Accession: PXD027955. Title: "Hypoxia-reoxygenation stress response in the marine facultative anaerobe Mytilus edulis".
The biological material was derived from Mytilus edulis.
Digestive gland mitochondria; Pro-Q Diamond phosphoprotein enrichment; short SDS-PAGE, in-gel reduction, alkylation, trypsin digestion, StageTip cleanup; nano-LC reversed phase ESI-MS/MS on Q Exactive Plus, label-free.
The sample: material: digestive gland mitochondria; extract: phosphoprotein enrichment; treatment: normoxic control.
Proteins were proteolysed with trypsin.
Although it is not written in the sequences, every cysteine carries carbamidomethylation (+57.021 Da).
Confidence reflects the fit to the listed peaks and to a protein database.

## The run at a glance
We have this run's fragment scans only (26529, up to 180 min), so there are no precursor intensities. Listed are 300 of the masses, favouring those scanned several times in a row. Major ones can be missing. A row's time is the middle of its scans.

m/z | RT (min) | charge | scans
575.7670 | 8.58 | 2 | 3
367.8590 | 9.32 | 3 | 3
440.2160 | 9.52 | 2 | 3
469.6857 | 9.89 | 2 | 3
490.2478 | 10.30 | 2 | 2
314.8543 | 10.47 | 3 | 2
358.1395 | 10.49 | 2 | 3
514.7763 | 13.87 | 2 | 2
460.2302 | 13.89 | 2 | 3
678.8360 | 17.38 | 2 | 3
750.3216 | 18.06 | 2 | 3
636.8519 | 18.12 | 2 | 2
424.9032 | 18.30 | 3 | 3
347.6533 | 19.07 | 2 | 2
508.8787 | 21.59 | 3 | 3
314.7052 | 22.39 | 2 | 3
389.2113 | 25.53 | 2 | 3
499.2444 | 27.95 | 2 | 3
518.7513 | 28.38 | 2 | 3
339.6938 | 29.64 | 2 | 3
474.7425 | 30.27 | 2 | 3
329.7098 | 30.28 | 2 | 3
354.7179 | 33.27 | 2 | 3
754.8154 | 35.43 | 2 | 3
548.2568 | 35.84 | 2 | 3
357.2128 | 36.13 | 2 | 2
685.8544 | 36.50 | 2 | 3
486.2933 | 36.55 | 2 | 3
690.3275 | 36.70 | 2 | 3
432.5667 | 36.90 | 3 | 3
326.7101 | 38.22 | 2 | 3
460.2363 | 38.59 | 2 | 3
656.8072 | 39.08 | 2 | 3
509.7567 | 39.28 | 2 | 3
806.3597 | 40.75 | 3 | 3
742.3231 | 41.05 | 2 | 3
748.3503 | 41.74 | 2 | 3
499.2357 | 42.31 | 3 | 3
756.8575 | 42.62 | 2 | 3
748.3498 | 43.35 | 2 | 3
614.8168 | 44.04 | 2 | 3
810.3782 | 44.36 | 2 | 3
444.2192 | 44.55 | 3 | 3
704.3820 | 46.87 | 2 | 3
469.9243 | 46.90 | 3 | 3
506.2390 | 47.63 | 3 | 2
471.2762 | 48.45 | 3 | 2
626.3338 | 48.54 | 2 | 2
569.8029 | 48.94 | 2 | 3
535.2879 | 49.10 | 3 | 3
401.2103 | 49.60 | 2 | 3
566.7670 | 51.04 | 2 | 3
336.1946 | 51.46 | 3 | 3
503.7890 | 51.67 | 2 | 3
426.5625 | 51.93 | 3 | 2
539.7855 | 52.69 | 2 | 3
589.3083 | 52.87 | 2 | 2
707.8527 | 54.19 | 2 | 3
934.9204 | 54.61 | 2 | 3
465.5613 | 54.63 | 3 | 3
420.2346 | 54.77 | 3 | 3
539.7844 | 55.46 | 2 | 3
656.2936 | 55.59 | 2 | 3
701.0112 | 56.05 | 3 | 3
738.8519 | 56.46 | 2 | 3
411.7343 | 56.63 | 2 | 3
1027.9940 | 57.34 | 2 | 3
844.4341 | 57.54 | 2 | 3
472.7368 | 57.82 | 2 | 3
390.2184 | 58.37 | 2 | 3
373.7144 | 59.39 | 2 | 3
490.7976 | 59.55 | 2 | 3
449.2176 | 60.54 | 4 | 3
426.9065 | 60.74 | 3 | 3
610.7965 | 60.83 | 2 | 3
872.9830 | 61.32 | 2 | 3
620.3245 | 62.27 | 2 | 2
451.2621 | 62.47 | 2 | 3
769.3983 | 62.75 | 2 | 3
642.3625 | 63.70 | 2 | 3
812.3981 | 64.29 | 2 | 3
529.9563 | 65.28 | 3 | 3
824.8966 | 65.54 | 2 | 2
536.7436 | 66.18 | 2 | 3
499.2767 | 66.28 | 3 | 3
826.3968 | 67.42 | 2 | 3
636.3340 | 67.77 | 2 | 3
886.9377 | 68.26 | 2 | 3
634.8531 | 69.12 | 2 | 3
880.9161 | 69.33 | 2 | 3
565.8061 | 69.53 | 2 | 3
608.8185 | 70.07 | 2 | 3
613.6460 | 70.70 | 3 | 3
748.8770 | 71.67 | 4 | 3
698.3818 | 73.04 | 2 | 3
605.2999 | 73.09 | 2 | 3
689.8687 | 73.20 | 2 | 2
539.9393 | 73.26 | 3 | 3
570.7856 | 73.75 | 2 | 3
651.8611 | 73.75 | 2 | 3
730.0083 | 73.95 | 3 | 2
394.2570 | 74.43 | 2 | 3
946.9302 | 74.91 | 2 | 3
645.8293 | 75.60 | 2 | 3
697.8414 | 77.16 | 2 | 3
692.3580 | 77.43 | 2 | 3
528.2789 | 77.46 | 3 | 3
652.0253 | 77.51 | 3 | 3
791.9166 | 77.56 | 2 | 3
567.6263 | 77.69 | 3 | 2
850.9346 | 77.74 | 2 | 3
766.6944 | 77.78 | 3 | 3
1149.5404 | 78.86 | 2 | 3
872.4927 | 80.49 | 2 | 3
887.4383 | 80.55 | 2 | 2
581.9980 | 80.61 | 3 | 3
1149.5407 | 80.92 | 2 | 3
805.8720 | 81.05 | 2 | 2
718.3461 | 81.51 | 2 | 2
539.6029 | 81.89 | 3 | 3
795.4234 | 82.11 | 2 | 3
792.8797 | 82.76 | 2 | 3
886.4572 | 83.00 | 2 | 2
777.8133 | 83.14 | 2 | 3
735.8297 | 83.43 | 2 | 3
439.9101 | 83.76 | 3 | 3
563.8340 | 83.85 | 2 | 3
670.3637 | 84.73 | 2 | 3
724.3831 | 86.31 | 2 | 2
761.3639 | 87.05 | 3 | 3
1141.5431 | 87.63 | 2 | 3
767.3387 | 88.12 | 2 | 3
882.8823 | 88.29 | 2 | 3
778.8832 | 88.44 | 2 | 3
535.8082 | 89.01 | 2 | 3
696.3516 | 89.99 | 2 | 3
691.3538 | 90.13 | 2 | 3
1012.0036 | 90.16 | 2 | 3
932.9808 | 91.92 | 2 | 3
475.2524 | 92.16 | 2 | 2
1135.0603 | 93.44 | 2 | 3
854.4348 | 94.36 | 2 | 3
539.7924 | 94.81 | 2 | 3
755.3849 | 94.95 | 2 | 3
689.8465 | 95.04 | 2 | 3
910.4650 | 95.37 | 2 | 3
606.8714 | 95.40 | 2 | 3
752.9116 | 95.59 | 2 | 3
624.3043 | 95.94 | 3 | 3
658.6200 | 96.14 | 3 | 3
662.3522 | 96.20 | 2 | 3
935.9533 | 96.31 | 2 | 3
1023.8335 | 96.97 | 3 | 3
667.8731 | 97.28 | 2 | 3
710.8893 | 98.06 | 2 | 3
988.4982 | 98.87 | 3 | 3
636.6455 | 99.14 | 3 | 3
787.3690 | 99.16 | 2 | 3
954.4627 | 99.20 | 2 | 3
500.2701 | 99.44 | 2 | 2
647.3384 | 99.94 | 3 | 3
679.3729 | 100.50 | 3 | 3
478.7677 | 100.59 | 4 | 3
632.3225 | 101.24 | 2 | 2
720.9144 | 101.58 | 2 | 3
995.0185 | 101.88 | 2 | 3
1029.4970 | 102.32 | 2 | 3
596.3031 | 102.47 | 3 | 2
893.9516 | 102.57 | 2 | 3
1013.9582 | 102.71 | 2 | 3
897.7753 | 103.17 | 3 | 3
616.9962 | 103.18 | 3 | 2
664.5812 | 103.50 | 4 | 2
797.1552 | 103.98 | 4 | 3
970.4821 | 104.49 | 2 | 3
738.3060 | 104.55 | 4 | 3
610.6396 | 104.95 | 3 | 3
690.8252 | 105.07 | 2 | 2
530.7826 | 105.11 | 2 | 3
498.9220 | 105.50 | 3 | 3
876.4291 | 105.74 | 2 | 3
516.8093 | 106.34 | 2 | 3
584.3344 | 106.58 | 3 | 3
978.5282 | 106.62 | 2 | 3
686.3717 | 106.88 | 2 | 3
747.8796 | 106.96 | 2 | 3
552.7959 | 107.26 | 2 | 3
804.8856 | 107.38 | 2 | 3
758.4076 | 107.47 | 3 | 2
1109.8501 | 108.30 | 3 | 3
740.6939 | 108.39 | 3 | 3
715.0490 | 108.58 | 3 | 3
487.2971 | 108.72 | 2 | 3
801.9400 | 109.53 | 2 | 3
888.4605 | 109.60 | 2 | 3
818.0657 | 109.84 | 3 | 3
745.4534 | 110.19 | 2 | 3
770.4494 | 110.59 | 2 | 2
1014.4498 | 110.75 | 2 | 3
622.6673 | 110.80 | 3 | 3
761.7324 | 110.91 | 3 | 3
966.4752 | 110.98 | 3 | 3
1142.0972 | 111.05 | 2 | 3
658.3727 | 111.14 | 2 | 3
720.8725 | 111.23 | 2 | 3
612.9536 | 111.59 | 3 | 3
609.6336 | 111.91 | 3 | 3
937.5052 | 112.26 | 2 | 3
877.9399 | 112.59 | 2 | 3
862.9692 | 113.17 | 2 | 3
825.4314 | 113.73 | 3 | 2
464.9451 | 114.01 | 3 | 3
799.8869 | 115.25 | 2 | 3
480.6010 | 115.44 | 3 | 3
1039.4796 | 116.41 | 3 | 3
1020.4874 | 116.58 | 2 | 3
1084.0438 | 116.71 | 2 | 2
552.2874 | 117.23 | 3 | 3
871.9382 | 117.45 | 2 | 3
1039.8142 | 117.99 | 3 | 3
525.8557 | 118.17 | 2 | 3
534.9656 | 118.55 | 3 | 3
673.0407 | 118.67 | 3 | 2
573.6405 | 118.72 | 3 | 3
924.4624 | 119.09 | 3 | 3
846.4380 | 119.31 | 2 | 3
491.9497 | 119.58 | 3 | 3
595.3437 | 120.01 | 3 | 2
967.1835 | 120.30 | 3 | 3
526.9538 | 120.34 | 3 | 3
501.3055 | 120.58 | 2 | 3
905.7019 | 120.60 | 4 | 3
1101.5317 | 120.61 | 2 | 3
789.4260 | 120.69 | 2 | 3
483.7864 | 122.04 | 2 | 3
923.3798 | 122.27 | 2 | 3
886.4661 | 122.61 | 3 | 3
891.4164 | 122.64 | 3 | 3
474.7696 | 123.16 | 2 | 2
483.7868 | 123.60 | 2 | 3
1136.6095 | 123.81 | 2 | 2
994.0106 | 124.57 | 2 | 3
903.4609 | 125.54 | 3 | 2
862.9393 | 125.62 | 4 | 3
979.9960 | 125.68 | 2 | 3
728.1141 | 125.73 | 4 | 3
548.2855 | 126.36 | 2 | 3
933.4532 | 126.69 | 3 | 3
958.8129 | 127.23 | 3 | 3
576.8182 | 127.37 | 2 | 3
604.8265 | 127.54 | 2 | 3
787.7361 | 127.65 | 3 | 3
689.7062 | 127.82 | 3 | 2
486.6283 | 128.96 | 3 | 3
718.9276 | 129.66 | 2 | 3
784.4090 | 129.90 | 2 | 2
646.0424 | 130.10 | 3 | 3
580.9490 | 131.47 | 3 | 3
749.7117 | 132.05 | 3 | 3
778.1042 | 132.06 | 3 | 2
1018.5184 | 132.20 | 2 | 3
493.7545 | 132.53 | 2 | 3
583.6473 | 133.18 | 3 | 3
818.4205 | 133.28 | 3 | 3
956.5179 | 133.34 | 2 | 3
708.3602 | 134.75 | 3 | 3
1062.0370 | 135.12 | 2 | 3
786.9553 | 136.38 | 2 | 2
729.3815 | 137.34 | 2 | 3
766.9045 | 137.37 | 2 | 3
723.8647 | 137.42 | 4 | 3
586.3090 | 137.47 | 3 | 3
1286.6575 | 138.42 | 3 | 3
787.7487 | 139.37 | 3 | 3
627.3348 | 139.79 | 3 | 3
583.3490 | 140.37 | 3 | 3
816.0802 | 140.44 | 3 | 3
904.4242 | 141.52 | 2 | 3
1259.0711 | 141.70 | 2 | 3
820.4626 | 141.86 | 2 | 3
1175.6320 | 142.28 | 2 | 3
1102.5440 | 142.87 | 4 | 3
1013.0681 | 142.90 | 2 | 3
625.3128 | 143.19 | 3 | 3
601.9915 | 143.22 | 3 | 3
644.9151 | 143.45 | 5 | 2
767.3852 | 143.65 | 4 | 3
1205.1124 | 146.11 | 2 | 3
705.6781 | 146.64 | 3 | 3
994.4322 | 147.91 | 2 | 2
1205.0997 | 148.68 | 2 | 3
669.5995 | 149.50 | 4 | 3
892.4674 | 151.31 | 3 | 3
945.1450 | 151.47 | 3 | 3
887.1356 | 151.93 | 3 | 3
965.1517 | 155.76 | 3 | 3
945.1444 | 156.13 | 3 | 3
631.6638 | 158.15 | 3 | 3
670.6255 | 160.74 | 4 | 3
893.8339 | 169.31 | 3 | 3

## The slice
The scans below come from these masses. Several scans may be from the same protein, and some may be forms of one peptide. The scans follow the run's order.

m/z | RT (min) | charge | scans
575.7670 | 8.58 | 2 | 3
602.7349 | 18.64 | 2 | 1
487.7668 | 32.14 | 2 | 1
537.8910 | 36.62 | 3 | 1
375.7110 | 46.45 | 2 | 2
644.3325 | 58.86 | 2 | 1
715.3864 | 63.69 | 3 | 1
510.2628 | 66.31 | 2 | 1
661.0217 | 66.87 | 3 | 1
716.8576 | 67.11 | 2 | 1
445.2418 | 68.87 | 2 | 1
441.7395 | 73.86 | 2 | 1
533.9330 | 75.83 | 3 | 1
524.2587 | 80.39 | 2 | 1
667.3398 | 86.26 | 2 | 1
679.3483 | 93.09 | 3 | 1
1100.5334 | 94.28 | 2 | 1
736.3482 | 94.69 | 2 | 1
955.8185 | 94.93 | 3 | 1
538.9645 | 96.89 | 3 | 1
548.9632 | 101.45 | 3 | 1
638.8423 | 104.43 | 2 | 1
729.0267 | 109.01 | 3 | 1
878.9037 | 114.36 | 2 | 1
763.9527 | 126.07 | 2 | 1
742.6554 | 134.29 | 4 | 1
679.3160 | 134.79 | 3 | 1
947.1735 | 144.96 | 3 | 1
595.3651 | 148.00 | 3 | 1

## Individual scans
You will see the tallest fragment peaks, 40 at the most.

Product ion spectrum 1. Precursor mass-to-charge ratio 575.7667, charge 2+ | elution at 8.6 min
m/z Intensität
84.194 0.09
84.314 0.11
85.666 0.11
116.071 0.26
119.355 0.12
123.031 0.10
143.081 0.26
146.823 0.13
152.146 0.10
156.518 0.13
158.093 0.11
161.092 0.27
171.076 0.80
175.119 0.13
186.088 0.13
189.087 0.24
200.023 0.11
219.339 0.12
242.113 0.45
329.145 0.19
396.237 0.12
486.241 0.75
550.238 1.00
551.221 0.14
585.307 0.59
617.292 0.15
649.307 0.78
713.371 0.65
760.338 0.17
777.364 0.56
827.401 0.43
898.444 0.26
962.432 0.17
Candidate sequences:
- STANQVNNM(+15.99)R (prob. 99%)
Source protein: PACSIN (MEDL_31775, A0A8S3SMM5)
Matched peaks: y4 at 550.238, b2-H2O at 171.076, y5 at 649.307, y4-CH4SO at 486.241, y6-CH4SO at 713.371, y5-CH4SO at 585.307, y6 at 777.364, b3-H2O at 242.113, a2 at 161.092, y8-CH4SO at 898.444, b2 at 189.087, y6-NH3 at 760.338, internal AN at 186.088, y1 at 175.119, y1-NH3 at 158.093

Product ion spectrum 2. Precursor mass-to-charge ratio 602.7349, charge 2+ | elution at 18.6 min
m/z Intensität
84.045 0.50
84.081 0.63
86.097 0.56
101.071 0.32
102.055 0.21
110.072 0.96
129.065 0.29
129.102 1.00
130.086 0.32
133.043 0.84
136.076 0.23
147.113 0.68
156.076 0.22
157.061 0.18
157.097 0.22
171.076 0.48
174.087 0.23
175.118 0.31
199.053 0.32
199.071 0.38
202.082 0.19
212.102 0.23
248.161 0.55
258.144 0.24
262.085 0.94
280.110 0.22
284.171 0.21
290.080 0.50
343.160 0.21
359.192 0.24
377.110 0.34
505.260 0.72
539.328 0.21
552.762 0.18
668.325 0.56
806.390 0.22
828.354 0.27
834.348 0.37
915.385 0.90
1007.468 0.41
Candidate sequences:
- CESCYGAETK (prob. 99%)
Source protein: Endoplasmic reticulum-Golgi intermediate compartment protein 3 (MEDL_3341, A0A8S3PXU0)
Matched peaks: y1-H2O at 129.102, a2 at 262.085, y8 at 915.385, a1 at 133.043, y5 at 505.260, y1 at 147.113, immonium K-NH3 at 84.081, y6 at 668.325, y2 at 248.161, b2 at 290.080, immonium E-H2O at 84.045, b3 at 377.110, internal GA-CO at 101.071, y1-NH3 at 130.086, internal GA at 129.065, y7 at 828.354, y3-H2O at 359.192, immonium Y at 136.076, immonium E at 102.055

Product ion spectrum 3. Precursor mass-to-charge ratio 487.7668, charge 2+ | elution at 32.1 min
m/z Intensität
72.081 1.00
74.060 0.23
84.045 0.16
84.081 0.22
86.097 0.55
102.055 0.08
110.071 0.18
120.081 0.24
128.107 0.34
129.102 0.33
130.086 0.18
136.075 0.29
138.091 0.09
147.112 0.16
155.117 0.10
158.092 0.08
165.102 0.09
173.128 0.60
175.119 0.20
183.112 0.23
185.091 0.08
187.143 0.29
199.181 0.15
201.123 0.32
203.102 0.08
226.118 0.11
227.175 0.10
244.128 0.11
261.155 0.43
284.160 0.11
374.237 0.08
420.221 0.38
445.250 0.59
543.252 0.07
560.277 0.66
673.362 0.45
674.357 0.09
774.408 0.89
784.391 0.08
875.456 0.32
Candidate sequences:
- VTTLDNGVR (prob. 99%)
Source protein: PMPCB (MEDL_35824, A0A8S3SL70)
Matched peaks: immonium V at 72.081, y7 at 774.408, y5 at 560.277, a2 at 173.128, y4 at 445.250, immonium L/I at 86.097, y6 at 673.362, y8 at 875.456, b2 at 201.123, immonium T at 74.060, b2-H2O at 183.112, y1 at 175.119, b3-H2O at 284.160, internal TT-H2O at 185.091, y1-NH3 at 158.092, internal TT at 203.102, y5-NH3 at 543.252

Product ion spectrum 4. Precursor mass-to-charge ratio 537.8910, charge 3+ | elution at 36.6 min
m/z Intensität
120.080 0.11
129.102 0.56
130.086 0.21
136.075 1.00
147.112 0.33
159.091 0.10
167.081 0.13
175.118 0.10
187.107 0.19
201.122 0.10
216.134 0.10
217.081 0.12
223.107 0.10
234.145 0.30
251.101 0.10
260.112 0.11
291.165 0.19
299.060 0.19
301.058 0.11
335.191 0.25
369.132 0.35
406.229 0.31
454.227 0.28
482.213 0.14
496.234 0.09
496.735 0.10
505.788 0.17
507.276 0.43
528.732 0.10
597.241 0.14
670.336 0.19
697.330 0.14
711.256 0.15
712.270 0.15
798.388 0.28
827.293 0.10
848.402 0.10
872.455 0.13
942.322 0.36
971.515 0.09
Candidate sequences:
- ACHIDDDDYTATSK (prob. 99%)
Source protein: NOX2 (MEDL_15951, A0A8S3R2D1)
Matched peaks: immonium Y at 136.075, y1-H2O at 129.102, y5 at 507.276, b8 at 942.322, b3 at 369.132, y1 at 147.112, y4 at 406.229, y2 at 234.145, y3 at 335.191, y1-NH3 at 130.086, y6 at 670.336, b6 at 712.270, b4 at 482.213, b5 at 597.241, b7 at 827.293, y2-H2O at 216.134

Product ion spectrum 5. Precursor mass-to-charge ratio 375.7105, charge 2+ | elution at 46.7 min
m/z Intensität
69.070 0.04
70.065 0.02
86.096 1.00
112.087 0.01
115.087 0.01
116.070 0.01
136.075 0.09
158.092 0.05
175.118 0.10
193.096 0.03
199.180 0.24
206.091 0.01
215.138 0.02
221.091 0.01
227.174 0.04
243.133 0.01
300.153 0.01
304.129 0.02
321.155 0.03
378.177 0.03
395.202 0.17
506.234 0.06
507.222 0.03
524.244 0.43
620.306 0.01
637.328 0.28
Candidate sequences: unknown

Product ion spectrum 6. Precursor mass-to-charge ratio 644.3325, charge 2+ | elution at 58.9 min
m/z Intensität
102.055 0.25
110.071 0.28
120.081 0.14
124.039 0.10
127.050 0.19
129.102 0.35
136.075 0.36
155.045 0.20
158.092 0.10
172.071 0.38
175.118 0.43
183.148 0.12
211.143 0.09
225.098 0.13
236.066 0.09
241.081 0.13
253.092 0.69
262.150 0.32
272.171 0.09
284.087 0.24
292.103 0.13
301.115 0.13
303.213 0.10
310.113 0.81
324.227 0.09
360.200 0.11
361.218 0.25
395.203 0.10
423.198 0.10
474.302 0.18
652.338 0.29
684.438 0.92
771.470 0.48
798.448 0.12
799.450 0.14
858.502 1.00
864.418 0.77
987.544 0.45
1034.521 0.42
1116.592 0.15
Candidate sequences:
- GNEESSPLLVSR (prob. 99%)
Source protein: Phosphatidylinositol 4-kinase type 2 (MEDL_42569, A0A8S3T823)
Matched peaks: y8 at 858.502, y6 at 684.438, y7 at 771.470, y9 at 987.544, y1 at 175.118, b2 at 172.071, y2 at 262.150, y3 at 361.218, immonium E at 102.055, b3-NH3 at 284.087, b2-NH3 at 155.045, y4 at 474.302, y10 at 1116.592, b3 at 301.115, internal PL-CO at 183.148, y1-NH3 at 158.092, internal PL at 211.143, internal PLL at 324.227

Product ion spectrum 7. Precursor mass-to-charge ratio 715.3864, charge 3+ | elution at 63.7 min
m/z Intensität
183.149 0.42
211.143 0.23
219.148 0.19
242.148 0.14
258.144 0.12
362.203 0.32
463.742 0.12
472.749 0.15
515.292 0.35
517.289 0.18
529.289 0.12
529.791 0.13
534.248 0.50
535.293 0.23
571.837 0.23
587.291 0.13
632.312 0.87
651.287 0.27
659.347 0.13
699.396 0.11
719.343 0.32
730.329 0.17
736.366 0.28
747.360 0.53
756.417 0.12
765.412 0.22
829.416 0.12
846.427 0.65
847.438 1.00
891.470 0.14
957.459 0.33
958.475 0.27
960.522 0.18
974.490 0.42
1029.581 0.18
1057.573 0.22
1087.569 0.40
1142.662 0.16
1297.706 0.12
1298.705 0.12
Candidate sequences: unknown

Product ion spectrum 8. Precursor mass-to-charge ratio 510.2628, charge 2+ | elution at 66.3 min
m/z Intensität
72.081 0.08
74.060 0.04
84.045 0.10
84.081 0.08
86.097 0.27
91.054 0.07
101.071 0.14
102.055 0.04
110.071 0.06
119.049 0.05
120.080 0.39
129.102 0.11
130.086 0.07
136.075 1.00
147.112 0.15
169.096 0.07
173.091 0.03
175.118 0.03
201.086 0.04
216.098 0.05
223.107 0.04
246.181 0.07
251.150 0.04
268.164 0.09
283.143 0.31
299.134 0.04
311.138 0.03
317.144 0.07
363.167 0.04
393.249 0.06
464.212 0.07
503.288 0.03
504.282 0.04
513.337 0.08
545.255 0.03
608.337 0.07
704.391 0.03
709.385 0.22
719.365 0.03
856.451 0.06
Candidate sequences:
- YFTSQFVK (prob. 99%)
Source protein: Uncharacterized protein (MEDL_51380, A0A8S3UDI1)
Matched peaks: immonium Y at 136.075, immonium F at 120.080, a2 at 283.143, y6 at 709.385, y1 at 147.112, immonium Q at 101.071, y1-H2O at 129.102, immonium Q-NH3 at 84.045, immonium K-NH3 at 84.081, immonium V at 72.081, y1-NH3 at 130.086, internal TSQ at 317.144, y5 at 608.337, y2 at 246.181, internal FTSQ at 464.212, y7 at 856.451, y3 at 393.249, internal SQ at 216.098, internal SQF at 363.167, internal TSQ-H2O at 299.134, immonium T at 74.060, y4-NH3 at 504.282, b2 at 311.138

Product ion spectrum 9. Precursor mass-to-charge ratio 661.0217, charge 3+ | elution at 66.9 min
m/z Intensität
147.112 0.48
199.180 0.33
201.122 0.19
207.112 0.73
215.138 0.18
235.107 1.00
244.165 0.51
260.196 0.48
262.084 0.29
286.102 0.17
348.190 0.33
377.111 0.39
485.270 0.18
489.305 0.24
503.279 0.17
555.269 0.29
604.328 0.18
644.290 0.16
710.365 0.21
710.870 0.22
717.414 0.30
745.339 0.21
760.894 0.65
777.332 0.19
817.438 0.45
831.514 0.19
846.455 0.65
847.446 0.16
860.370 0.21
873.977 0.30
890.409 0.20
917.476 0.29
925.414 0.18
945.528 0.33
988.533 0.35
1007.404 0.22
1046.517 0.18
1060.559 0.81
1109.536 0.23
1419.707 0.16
Candidate sequences:
- YAIITSTDKEDLKQDLK (prob. 99%)
Source protein: ASAP (MEDL_57676, A0A8S3UPQ2)
Matched peaks: b2 at 235.107, a2 at 207.112, y13++ at 760.894, y1 at 147.112, y2 at 260.196, y14++ at 817.438, y8 at 988.533, b3 at 348.190, y15++ at 873.977, y12++ 13C at 710.870, y12++ at 710.365, y4-H2O at 485.270, internal IT at 215.138, y4 at 503.279, y12 at 1419.707

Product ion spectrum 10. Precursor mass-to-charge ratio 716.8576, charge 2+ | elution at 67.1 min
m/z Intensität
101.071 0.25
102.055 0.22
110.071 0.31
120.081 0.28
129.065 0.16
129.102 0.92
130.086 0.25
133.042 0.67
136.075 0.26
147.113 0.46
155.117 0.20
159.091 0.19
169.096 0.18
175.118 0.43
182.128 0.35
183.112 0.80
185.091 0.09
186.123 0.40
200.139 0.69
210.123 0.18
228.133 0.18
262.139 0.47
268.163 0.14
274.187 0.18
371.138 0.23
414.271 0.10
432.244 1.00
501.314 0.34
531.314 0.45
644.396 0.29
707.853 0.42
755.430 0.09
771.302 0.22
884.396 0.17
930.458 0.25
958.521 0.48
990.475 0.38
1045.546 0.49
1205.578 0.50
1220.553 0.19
Candidate sequences:
- QVCSGEQLVGLDK (prob. 99%)
Source protein: Exocyst complex component 5 (MEDL_61984, A0A8S3V1N5)
Matched peaks: y4 at 432.244, y1-H2O at 129.102, a2 at 200.139, immonium C(cam) at 133.042, y11 at 1205.578, y10 at 1045.546, y9 at 958.521, y2 at 262.139, y1 at 147.113, y5 at 531.314, prec-H2O++ at 707.853, y6 at 644.396, y1-NH3 at 130.086, a1 at 101.071, b3-NH3 at 371.138, b7-H2O at 771.302, immonium E at 102.055, b2-H2O at 210.123, b2 at 228.133, b8-H2O at 884.396, y7-NH3 at 755.430

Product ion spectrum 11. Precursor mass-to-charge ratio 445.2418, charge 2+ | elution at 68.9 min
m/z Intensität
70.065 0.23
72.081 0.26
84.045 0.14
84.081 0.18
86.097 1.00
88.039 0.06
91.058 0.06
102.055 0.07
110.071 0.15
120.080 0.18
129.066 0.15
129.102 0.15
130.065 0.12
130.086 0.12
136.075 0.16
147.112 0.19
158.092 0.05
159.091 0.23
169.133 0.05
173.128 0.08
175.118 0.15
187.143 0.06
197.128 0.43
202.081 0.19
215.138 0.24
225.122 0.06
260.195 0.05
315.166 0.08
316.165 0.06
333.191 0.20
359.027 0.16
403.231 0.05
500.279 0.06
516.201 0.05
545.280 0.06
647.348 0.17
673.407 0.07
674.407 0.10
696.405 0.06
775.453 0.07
Candidate sequences:
- TVEAEKGR (prob. 40%)
- TVNNNSLK (prob. 10%)
- other (prob. 50%)
More than one peptide fits the precursor and some of the fragments.
Source protein: Uncharacterized protein (MEDL_61331, A0A8S3UV98), if the peptide is right
Matched peaks, assuming the first: immonium V at 72.081, immonium K-NH3 at 84.081, y1 at 175.118, immonium E-H2O at 84.045, a2 at 173.128, immonium E at 102.055, y1-NH3 at 158.092

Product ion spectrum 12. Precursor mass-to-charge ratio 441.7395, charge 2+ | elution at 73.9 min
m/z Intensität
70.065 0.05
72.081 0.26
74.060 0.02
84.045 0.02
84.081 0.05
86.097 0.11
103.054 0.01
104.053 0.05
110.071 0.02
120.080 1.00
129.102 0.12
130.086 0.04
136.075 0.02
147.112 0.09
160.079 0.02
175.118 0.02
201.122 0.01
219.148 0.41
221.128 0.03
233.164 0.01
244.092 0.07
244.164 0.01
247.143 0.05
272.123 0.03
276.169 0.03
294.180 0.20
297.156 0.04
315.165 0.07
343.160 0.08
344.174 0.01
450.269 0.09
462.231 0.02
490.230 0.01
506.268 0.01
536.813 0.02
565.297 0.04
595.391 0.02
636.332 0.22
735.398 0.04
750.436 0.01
Candidate sequences:
- FVADGVFK (prob. 99%)
Source protein: 40S ribosomal protein S3 (MEDL_56750, A0A8S3UUA7)
Matched peaks: immonium F at 120.080, a2 at 219.148, immonium V at 72.081, y6 at 636.332, y2 at 294.180, y1-H2O at 129.102, y4 at 450.269, y1 at 147.112, internal VADG at 343.160, internal ADG at 244.092, immonium K-NH3 at 84.081, b2 at 247.143, y7 at 735.398, y1-NH3 at 130.086, y5 at 565.297, internal DGV at 272.123, y2-H2O at 276.169, a5 at 462.231, b5 at 490.230

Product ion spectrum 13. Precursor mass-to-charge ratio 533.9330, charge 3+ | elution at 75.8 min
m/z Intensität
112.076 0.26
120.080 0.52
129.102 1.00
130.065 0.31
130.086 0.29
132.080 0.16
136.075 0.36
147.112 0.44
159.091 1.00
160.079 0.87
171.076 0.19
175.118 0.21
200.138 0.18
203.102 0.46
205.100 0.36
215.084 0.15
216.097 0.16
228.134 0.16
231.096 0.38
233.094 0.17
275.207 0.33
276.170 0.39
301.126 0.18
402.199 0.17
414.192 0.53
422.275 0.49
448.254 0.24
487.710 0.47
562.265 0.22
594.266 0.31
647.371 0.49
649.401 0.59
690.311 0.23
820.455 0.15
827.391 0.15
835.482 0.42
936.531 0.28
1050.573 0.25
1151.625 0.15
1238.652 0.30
Candidate sequences:
- MTESTNTWNIFKK (prob. 99%)
Source protein: Uncharacterized protein (MEDL_51380, A0A8S3UDI1)
Matched peaks: immonium W at 159.091, y1-H2O at 129.102, y5 at 649.401, immonium F at 120.080, y3 at 422.275, internal TE-CO at 203.102, y1 at 147.112, y6 at 835.482, internal FK at 276.170, internal TE at 231.096, a2 at 205.100, y2 at 275.207, y10 at 1238.652, y1-NH3 at 130.086, y7 at 936.531, y8 at 1050.573, internal NI-CO at 200.138, b2 at 233.094, internal NI at 228.134, internal TN at 216.097, b2-H2O at 215.084, y9 at 1151.625

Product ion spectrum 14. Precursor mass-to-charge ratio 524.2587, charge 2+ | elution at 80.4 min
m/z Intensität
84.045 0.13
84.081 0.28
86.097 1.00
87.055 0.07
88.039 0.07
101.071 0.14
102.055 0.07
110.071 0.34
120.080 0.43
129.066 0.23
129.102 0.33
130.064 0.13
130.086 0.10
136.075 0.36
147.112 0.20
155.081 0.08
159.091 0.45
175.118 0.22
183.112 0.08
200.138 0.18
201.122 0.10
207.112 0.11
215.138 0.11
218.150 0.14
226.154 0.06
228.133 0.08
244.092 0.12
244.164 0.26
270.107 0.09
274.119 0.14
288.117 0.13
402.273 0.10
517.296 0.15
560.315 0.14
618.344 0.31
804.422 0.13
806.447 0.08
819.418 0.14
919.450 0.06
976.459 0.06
Candidate sequences:
- AGDWTDALAK (prob. 99%)
Source protein: a variant or close relative of NOX2 (MEDL_15951, A0A8S3R2D1)
Matched peaks: immonium L/I at 86.097, immonium W at 159.091, y1-H2O at 129.102, y6 at 618.344, immonium K-NH3 at 84.081, b2 at 129.066, y1 at 147.112, y2-H2O at 200.138, y5 at 517.296, a2 at 101.071, y2 at 218.150, y7 at 804.422, internal TDA at 288.117, b3 at 244.092, y4 at 402.273, y2-NH3 at 201.122, y1-NH3 at 130.086, internal TDA-H2O at 270.107, immonium D at 88.039, y8 at 919.450

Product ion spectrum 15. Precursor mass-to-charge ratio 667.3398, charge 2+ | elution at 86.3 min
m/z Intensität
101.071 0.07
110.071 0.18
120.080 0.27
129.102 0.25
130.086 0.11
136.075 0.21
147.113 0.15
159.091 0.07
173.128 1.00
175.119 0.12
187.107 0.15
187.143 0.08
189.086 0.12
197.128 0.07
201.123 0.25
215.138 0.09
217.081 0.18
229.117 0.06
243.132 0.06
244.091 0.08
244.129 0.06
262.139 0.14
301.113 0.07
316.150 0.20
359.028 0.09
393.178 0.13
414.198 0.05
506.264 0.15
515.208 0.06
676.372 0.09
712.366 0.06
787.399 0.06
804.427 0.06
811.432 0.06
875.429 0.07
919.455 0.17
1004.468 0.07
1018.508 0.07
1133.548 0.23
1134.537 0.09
Candidate sequences:
- SIDVDQGIIMDK (prob. 99%)
Source protein: Uncharacterized protein (MEDL_51380, A0A8S3UDI1)
Matched peaks: a2 at 173.128, b2 at 201.123, y1-H2O at 129.102, y10 at 1133.548, b3 at 316.150, y8 at 919.455, y4 at 506.264, y1 at 147.113, y2 at 262.139, y3 at 393.178, y1-NH3 at 130.086, y6 at 676.372, internal DQ at 244.091, immonium Q at 101.071, internal DQG at 301.113, y2-H2O at 244.129, y7 at 804.427, internal ID at 229.117, y7-NH3 at 787.399, internal DQGI at 414.198

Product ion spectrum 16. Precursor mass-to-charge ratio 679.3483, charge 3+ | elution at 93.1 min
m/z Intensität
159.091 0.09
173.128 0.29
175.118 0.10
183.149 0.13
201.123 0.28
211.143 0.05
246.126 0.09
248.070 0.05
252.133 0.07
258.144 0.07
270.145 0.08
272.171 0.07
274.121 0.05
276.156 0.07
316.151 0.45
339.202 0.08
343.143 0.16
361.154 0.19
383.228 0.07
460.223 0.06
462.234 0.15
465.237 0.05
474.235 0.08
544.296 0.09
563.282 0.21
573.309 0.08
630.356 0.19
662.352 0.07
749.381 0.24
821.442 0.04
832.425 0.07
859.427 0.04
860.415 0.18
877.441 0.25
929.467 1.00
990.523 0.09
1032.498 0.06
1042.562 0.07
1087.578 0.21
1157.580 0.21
Candidate sequences:
- LSCIVSSNSPIQSVTWEK with an M+1 precursor (prob. 98%)
Source protein: Uncharacterized protein (MEDL_51380, A0A8S3UDI1)
Matched peaks: a2 at 173.128, b2 at 201.123, y7 at 877.441, y6 at 749.381, y10-NH3 at 1157.580, y4 at 563.282, y9 at 1087.578, b3 at 361.154, y7-NH3 at 860.415, b3-H2O at 343.143, y3 at 462.234, internal PI-CO at 183.149, internal CI-CO at 246.126, y9++ at 544.296, y8 at 990.523, immonium W at 159.091, b4 at 474.235, b5 at 573.309, internal PIQ at 339.202, y5 at 662.352, y2 at 276.156, y2-H2O at 258.144, internal SCIV at 460.223, internal SC at 248.070, internal CI at 274.121, internal PI at 211.143, y7-H2O at 859.427

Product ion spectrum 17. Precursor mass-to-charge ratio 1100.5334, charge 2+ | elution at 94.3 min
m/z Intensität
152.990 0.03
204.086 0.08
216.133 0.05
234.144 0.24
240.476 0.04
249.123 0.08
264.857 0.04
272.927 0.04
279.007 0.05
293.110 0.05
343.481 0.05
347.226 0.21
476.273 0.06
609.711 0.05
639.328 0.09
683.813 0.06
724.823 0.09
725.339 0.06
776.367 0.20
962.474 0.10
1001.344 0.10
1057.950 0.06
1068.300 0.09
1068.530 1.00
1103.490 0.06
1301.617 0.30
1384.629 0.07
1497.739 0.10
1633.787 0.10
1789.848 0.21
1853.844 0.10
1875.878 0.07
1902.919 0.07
Candidate sequences:
- FETGNARPAEIDM(+15.99)LYELSK (prob. 90%)
Source protein: NADH dehydrogenase [ubiquinone] flavoprotein 1, mitochondrial (MEDL_44865, A0A8S3TEM8)
Matched peaks: prec-CH4SO++ at 1068.530, b12 at 1301.617, y2 at 234.144, y3 at 347.226, b7 at 776.367, b16 at 1853.844, y17++ at 962.474, y5 at 639.328, b13++ at 724.823, a2 at 249.123, b17-CH4SO at 1902.919, y4 at 476.273, y2-H2O at 216.133

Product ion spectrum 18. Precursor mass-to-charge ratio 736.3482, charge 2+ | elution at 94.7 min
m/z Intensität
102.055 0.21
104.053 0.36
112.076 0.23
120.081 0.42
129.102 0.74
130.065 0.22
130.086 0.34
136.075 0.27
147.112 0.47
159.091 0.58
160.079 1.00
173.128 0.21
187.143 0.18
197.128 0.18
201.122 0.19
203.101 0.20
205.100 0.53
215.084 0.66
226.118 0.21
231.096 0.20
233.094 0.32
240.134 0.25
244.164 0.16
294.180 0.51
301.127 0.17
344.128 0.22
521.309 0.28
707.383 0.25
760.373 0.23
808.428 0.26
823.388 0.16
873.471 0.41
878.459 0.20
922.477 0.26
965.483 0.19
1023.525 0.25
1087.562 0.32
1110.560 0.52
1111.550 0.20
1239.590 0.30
Compared with scan 13, this peptide measures about 128.10 Da lighter. Shared peaks include that scan's b2 and y1. Shifted by that mass: scan 13's y3 to 294.180 (y2 here), y5 to 521.309 (y4 here), y6 to 707.383 (y5 here), y7 to 808.428 (y6 here), y8 to 922.477 (y7 here).
Candidate sequences:
- MTESTNTWNIFK (prob. 99%)
Source protein: Uncharacterized protein (MEDL_51380, A0A8S3UDI1)
Matched peaks: y1-H2O at 129.102, b2-H2O at 215.084, immonium W at 159.091, a2 at 205.100, y9 at 1110.560, y2 at 294.180, y1 at 147.112, immonium F at 120.081, immonium M at 104.053, y1-NH3 at 130.086, b2 at 233.094, y10 at 1239.590, y4 at 521.309, y7 at 922.477, y6 at 808.428, y8 at 1023.525, y5 at 707.383, b3-H2O at 344.128, immonium E at 102.055, internal TE at 231.096, internal TE-CO at 203.101, internal WN at 301.127

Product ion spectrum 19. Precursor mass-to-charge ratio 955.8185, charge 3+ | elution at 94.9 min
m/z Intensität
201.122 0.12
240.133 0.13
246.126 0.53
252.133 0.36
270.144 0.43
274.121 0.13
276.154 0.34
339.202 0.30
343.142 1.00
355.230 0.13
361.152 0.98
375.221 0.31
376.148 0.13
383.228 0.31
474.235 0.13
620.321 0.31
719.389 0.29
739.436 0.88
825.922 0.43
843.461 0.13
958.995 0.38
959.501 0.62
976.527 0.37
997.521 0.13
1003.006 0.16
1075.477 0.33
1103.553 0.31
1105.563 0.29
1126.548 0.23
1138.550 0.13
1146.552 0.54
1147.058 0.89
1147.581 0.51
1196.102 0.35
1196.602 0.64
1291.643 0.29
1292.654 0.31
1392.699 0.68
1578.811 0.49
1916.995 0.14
Candidate sequences:
- LSCIVSSNSPIQSVTWEKEVGSTVEK with an M+1 precursor (prob. 85%)
- LSCIVSSN(+0.98)SPIQSVTWEKEVGSTVEK (prob. 10%)
The 1 Da shift has two readings: isotope or deamidation.
Source protein: Uncharacterized protein (MEDL_51380, A0A8S3UDI1)
Matched peaks, assuming the first: b3-H2O at 343.142, b3 at 361.152, y12 at 1392.699, y22++ 13C at 1196.602, y9-NH3 at 959.501, internal CI-CO at 246.126, y17++ at 958.995, y9 at 976.527, y22++ at 1196.102, y2 at 276.154, y6 at 620.321, y11 13C at 1292.654, y3 at 375.221, internal PIQ at 339.202, y11 at 1291.643, y7 at 719.389, y10 at 1105.563, y17 at 1916.995, internal CI at 274.121, b4 at 474.235, b2 at 201.122

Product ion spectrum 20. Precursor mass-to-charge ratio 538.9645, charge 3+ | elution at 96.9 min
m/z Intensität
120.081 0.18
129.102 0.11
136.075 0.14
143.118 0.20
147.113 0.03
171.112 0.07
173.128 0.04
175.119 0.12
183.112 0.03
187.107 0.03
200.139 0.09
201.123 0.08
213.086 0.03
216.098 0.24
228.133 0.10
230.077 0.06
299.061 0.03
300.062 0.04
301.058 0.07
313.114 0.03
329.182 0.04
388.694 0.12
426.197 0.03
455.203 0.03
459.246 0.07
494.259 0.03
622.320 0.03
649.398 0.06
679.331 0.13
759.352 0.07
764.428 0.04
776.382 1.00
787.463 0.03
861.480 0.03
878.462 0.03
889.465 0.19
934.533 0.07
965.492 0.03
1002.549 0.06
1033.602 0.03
Candidate sequences:
- GLLNTNILPGYHFR (prob. 99%)
Source protein: ALOX5 (MEDL_18743, A0A8S3RGS5)
Matched peaks: y6 at 776.382, internal NT at 216.098, a2 at 143.118, y7 at 889.465, immonium F at 120.081, immonium Y at 136.075, y5 at 679.331, y6++ at 388.694, y1 at 175.119, internal LN at 228.133, internal LN-CO at 200.139, y6-NH3 at 759.352, y3 at 459.246, b2 at 171.112, y8 at 1002.549, internal LNT at 329.182, internal PGYH at 455.203

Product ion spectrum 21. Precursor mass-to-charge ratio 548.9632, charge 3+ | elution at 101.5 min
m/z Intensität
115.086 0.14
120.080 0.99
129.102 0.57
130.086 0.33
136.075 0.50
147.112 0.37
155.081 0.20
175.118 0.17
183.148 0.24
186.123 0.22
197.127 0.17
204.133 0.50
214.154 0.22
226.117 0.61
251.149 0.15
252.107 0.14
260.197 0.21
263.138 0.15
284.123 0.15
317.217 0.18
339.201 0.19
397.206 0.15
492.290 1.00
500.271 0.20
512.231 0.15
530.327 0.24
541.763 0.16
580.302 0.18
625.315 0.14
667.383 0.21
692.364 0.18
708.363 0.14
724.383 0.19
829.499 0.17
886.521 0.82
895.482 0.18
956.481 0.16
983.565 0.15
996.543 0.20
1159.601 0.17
Candidate sequences:
- FPQIYTDLHNVIGK (prob. 99%)
Source protein: PACSIN (MEDL_31775, A0A8S3SMM5)
Matched peaks: immonium F at 120.080, y1-H2O at 129.102, y2 at 204.133, immonium Y at 136.075, y1 at 147.112, y1-NH3 at 130.086, y5 at 530.327, y2-H2O at 186.123, y6 at 667.383, y9 at 996.543, internal PQI at 339.201, y12-NH3++ at 692.364, y3 at 317.217, y10++ at 580.302, y10 at 1159.601

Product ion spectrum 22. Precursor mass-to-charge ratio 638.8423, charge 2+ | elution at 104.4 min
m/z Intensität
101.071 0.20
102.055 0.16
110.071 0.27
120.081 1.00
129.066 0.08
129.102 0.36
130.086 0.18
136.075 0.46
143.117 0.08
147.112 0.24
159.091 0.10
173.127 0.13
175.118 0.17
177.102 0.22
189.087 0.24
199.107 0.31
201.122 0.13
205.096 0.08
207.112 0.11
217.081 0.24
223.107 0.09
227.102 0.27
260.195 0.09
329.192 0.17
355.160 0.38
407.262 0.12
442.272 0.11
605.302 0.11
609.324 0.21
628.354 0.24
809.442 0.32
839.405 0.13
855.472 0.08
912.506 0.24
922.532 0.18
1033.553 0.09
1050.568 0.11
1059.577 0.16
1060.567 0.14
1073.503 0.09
Candidate sequences:
- PEQITVSDFLK (prob. 99%)
Source protein: ASAP (MEDL_57676, A0A8S3UPQ2)
Matched peaks: immonium F at 120.081, b3 at 355.160, y1-H2O at 129.102, y7 at 809.442, a2 at 199.107, b2 at 227.102, y1 at 147.112, y5 at 609.324, immonium Q at 101.071, y1-NH3 at 130.086, y8 at 922.532, immonium E at 102.055, internal TV-CO at 173.127, internal TV at 201.122, y3 at 407.262, y9 at 1050.568, y9-NH3 at 1033.553, y2 at 260.195

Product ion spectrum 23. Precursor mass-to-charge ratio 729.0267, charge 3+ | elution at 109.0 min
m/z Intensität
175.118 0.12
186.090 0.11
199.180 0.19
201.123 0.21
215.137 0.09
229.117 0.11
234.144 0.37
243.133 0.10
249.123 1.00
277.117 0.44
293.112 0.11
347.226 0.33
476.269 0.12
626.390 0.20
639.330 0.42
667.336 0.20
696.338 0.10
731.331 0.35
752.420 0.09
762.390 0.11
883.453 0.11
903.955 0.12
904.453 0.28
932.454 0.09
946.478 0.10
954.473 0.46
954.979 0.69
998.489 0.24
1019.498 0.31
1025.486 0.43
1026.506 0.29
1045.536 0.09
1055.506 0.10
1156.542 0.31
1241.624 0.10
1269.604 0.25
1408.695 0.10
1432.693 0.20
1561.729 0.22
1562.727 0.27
Candidate sequences:
- FETGNARPAEIDMLYELSK with an M+1 precursor (prob. 98%)
Source protein: NADH dehydrogenase [ubiquinone] flavoprotein 1, mitochondrial (MEDL_44865, A0A8S3TEM8)
Matched peaks: a2 at 249.123, y17++ 13C at 954.979, y17++ at 954.473, b2 at 277.117, y5 at 639.330, y2 at 234.144, y3 at 347.226, b18++ at 1019.498, y16++ 13C at 904.453, y8 at 998.489, internal LS at 201.123, y4 at 476.269, y16++ at 903.955, y7 at 883.453, internal ID at 229.117, internal YE at 293.112, b10-H2O at 1055.506, internal EI at 243.133, y12-NH3++ at 696.338, y12 at 1408.695, y6 at 752.420, internal EI-CO at 215.137

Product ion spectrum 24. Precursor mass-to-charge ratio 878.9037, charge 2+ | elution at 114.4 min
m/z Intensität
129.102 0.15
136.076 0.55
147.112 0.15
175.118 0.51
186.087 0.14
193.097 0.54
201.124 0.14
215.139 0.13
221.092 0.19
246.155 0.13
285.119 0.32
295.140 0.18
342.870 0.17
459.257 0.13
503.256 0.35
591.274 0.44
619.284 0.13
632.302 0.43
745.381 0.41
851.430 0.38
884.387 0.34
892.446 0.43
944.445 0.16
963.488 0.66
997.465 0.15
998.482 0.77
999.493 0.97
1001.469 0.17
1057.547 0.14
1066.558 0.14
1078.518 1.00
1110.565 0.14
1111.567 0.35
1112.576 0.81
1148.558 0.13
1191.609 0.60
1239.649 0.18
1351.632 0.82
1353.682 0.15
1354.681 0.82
Candidate sequences:
- GYGQCIDAFIEEAQR (prob. 99%)
Source protein: Exocyst complex component 5 (MEDL_61984, A0A8S3V1N5)
Matched peaks: y9 at 1078.518, y11 at 1351.632, y8 at 963.488, y10 at 1191.609, immonium Y at 136.076, a2 at 193.097, y1 at 175.118, y5 at 632.302, y7 at 892.446, y6 at 745.381, y4 at 503.256, b2 at 221.092, internal GQ at 186.087

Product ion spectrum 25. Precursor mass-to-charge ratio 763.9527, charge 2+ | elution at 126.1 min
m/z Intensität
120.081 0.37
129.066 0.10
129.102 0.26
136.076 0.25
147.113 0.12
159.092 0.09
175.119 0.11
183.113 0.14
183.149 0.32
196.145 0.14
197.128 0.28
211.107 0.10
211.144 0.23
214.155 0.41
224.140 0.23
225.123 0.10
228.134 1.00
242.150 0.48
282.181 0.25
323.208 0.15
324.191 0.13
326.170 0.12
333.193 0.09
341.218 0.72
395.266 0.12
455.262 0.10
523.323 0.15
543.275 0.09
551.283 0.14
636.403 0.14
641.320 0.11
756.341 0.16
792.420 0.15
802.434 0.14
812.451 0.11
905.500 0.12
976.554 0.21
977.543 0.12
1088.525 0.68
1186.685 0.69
Candidate sequences:
- QLVPIAIQLFQEK (prob. 99%)
Source protein: ALOX5 (MEDL_18743, A0A8S3RGS5)
Matched peaks: b3 at 341.218, y10 at 1186.685, b2 at 242.150, a2 at 214.155, immonium F at 120.081, internal PI-CO at 183.149, internal VP at 197.128, y1-H2O at 129.102, internal PIA at 282.181, b2-H2O at 224.140, internal PI at 211.144, y8 at 976.554, internal PIAIQ at 523.323, y6 at 792.420, b3-H2O at 323.208, internal PIAIQL at 636.403, y4 at 551.283, b3-NH3 at 324.191, y1 at 147.113, internal PIAI at 395.266, y7 at 905.500, b2-NH3 at 225.123

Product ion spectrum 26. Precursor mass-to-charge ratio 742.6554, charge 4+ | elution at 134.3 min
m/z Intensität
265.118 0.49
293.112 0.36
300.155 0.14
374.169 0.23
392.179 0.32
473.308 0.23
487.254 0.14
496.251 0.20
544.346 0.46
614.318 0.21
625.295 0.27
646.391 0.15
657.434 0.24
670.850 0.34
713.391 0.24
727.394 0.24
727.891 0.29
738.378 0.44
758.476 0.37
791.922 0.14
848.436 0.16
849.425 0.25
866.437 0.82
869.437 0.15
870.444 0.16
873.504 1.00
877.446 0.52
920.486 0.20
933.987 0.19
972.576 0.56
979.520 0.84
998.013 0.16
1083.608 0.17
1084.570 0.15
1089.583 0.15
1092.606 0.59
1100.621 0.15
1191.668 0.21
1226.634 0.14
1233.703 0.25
Candidate sequences:
- KVFASISDQLHNIQDGLQVDTLANVLK with an M+1 precursor (prob. 99%)
Source protein: Uncharacterized protein (MEDL_51380, A0A8S3UDI1)
Matched peaks: y8 at 873.504, y9 at 972.576, b16++ at 877.446, y5 at 544.346, y7 at 758.476, b12++ at 670.850, b13++ 13C at 727.891, b13++ at 727.394, y6 at 657.434, y4 at 473.308, b17++ at 933.987, y10-NH3 at 1083.608, b18++ at 998.013, y10 at 1100.621, b10 at 1089.583, b6 at 646.391, b11 at 1226.634

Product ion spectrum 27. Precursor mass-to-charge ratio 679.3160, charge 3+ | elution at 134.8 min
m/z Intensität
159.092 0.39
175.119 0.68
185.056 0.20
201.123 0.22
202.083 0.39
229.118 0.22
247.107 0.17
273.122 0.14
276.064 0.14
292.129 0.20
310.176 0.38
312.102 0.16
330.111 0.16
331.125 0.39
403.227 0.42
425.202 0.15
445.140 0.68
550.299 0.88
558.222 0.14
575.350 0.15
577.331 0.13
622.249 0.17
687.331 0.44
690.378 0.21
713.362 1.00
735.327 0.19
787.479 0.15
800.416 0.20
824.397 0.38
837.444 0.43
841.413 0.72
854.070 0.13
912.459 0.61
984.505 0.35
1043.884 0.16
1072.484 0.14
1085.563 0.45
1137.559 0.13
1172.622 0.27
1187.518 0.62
Candidate sequences: no peptide assigned
Seems to contain ions of: SNEYQLIDCAQYFLDR (3+), giving y1 at 175.119, b2 at 202.083, b3 at 331.125, y3 at 403.227, y4 at 550.299, b5 at 622.249, y5 at 713.362, b6 at 735.327, y7 at 912.459, y8 at 1072.484, y9 at 1187.518

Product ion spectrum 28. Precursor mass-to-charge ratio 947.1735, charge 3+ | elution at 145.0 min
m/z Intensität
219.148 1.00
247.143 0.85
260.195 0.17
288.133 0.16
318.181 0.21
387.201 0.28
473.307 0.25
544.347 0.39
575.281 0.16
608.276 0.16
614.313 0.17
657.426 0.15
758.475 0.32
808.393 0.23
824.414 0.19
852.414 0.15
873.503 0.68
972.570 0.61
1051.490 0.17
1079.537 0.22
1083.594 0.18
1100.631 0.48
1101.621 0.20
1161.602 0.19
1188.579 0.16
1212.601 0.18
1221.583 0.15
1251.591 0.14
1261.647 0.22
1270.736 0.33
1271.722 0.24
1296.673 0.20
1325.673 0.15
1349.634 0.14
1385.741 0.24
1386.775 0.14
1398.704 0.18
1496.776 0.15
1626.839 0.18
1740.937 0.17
Candidate sequences:
- VFASISDQLHNIQDGLQVDTLANVLK with an M+1 precursor (prob. 98%)
Source protein: Uncharacterized protein (MEDL_51380, A0A8S3UDI1)
Matched peaks: a2 at 219.148, b2 at 247.143, y8 at 873.503, y9 at 972.570, y10 at 1100.631, y5 at 544.347, y12 at 1270.736, y7 at 758.475, b4-H2O at 387.201, y4 at 473.307, y13 at 1385.741, b3 at 318.181, y24++ at 1296.673, b11 at 1212.601, y10-NH3 at 1083.594, y2 at 260.195, y16 at 1740.937, y14-NH3 at 1496.776, y6 at 657.426, b12 at 1325.673

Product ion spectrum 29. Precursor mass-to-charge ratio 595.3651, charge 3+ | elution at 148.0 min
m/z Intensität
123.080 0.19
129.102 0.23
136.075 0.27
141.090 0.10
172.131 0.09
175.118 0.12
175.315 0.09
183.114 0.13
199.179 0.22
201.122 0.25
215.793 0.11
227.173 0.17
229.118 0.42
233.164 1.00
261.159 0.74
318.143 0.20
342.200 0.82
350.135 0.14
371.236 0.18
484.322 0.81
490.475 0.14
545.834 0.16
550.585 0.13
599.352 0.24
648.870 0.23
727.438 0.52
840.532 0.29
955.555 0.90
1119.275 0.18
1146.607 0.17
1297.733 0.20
Candidate sequences:
- LFIIDLIDIKDIPVR with an M+1 precursor (prob. 99%)
Source protein: ALOX5 (MEDL_18743, A0A8S3RGS5)
Matched peaks: a2 at 233.164, y8 at 955.555, internal IID at 342.200, y4 at 484.322, b2 at 261.159, y6 at 727.438, internal ID at 229.118, y7 at 840.532, internal ID-CO at 201.122, y5 at 599.352, y11++ at 648.870, internal II-CO at 199.179, y3 at 371.236, internal II at 227.173, y1 at 175.118

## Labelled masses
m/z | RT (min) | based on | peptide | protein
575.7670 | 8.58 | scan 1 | STANQVNNM(+15.99)R | PACSIN (A0A8S3SMM5)
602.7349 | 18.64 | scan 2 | CESCYGAETK | Endoplasmic reticulum-Golgi intermediate compartment protein 3 (A0A8S3PXU0)
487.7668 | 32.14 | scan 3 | VTTLDNGVR | PMPCB (A0A8S3SL70)
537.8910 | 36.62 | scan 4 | ACHIDDDDYTATSK | NOX2 (A0A8S3R2D1)
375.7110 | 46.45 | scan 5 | unknown | -
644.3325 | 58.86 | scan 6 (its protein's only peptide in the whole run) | GNEESSPLLVSR | Phosphatidylinositol 4-kinase type 2 (A0A8S3T823) (rests on one peptide)
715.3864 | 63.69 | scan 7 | unknown | -
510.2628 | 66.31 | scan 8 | YFTSQFVK | Uncharacterized protein (A0A8S3UDI1)
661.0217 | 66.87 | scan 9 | YAIITSTDKEDLKQDLK | ASAP (A0A8S3UPQ2)
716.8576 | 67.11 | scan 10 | QVCSGEQLVGLDK | Exocyst complex component 5 (A0A8S3V1N5)
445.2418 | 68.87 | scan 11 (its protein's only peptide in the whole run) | TVEAEKGR (only a guess) | Uncharacterized protein (A0A8S3UV98), if the peptide is right (rests on one peptide)
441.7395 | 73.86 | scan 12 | FVADGVFK | 40S ribosomal protein S3 (A0A8S3UUA7)
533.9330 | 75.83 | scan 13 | MTESTNTWNIFKK | Uncharacterized protein (A0A8S3UDI1)
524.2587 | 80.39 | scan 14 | AGDWTDALAK | a variant or close relative of NOX2 (A0A8S3R2D1)
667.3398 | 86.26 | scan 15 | SIDVDQGIIMDK | Uncharacterized protein (A0A8S3UDI1)
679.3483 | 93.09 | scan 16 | LSCIVSSNSPIQSVTWEK with an M+1 precursor | Uncharacterized protein (A0A8S3UDI1)
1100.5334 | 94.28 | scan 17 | FETGNARPAEIDM(+15.99)LYELSK | NADH dehydrogenase [ubiquinone] flavoprotein 1, mitochondrial (A0A8S3TEM8)
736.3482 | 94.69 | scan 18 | MTESTNTWNIFK | Uncharacterized protein (A0A8S3UDI1)
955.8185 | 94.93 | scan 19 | LSCIVSSNSPIQSVTWEKEVGSTVEK with an M+1 precursor | Uncharacterized protein (A0A8S3UDI1)
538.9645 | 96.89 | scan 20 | GLLNTNILPGYHFR | ALOX5 (A0A8S3RGS5)
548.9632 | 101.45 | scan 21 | FPQIYTDLHNVIGK | PACSIN (A0A8S3SMM5)
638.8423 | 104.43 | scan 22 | PEQITVSDFLK | ASAP (A0A8S3UPQ2)
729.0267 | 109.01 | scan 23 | FETGNARPAEIDMLYELSK with an M+1 precursor | NADH dehydrogenase [ubiquinone] flavoprotein 1, mitochondrial (A0A8S3TEM8)
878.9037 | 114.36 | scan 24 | GYGQCIDAFIEEAQR | Exocyst complex component 5 (A0A8S3V1N5)
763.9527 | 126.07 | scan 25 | QLVPIAIQLFQEK | ALOX5 (A0A8S3RGS5)
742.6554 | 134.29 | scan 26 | KVFASISDQLHNIQDGLQVDTLANVLK with an M+1 precursor | Uncharacterized protein (A0A8S3UDI1)
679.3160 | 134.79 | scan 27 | unknown | -
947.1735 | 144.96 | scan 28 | VFASISDQLHNIQDGLQVDTLANVLK with an M+1 precursor | Uncharacterized protein (A0A8S3UDI1)
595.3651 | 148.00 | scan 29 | LFIIDLIDIKDIPVR with an M+1 precursor | ALOX5 (A0A8S3RGS5)

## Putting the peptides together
- Scans 1 and 21: 2 peptides of PACSIN (MEDL_31775, A0A8S3SMM5). These scans cover residues 157-166 and 252-265 of its 580 residues.
- Scans 4 and 14: 2 peptides of NOX2 (MEDL_15951, A0A8S3R2D1) or of its close relatives.
- Scans 8, 13, 15, 16, 18, 19, 26 and 28: 8 peptides of Uncharacterized protein (MEDL_51380, A0A8S3UDI1). These scans cover residues 518-543, 677-684, 708-719, 1007-1033 and 1573-1585 of its 1690 residues.
- Scans 9 and 22: 2 peptides of ASAP (MEDL_57676, A0A8S3UPQ2). These scans cover residues 2-12 and 476-492 of its 915 residues.
- Scans 10 and 24: 2 peptides of Exocyst complex component 5 (MEDL_61984, A0A8S3V1N5). These scans cover residues 226-240 and 666-678 of its 701 residues.
- Scans 20, 25 and 29: 3 peptides of ALOX5 (MEDL_18743, A0A8S3RGS5). These scans cover residues 140-154, 174-186 and 314-327 of its 530 residues.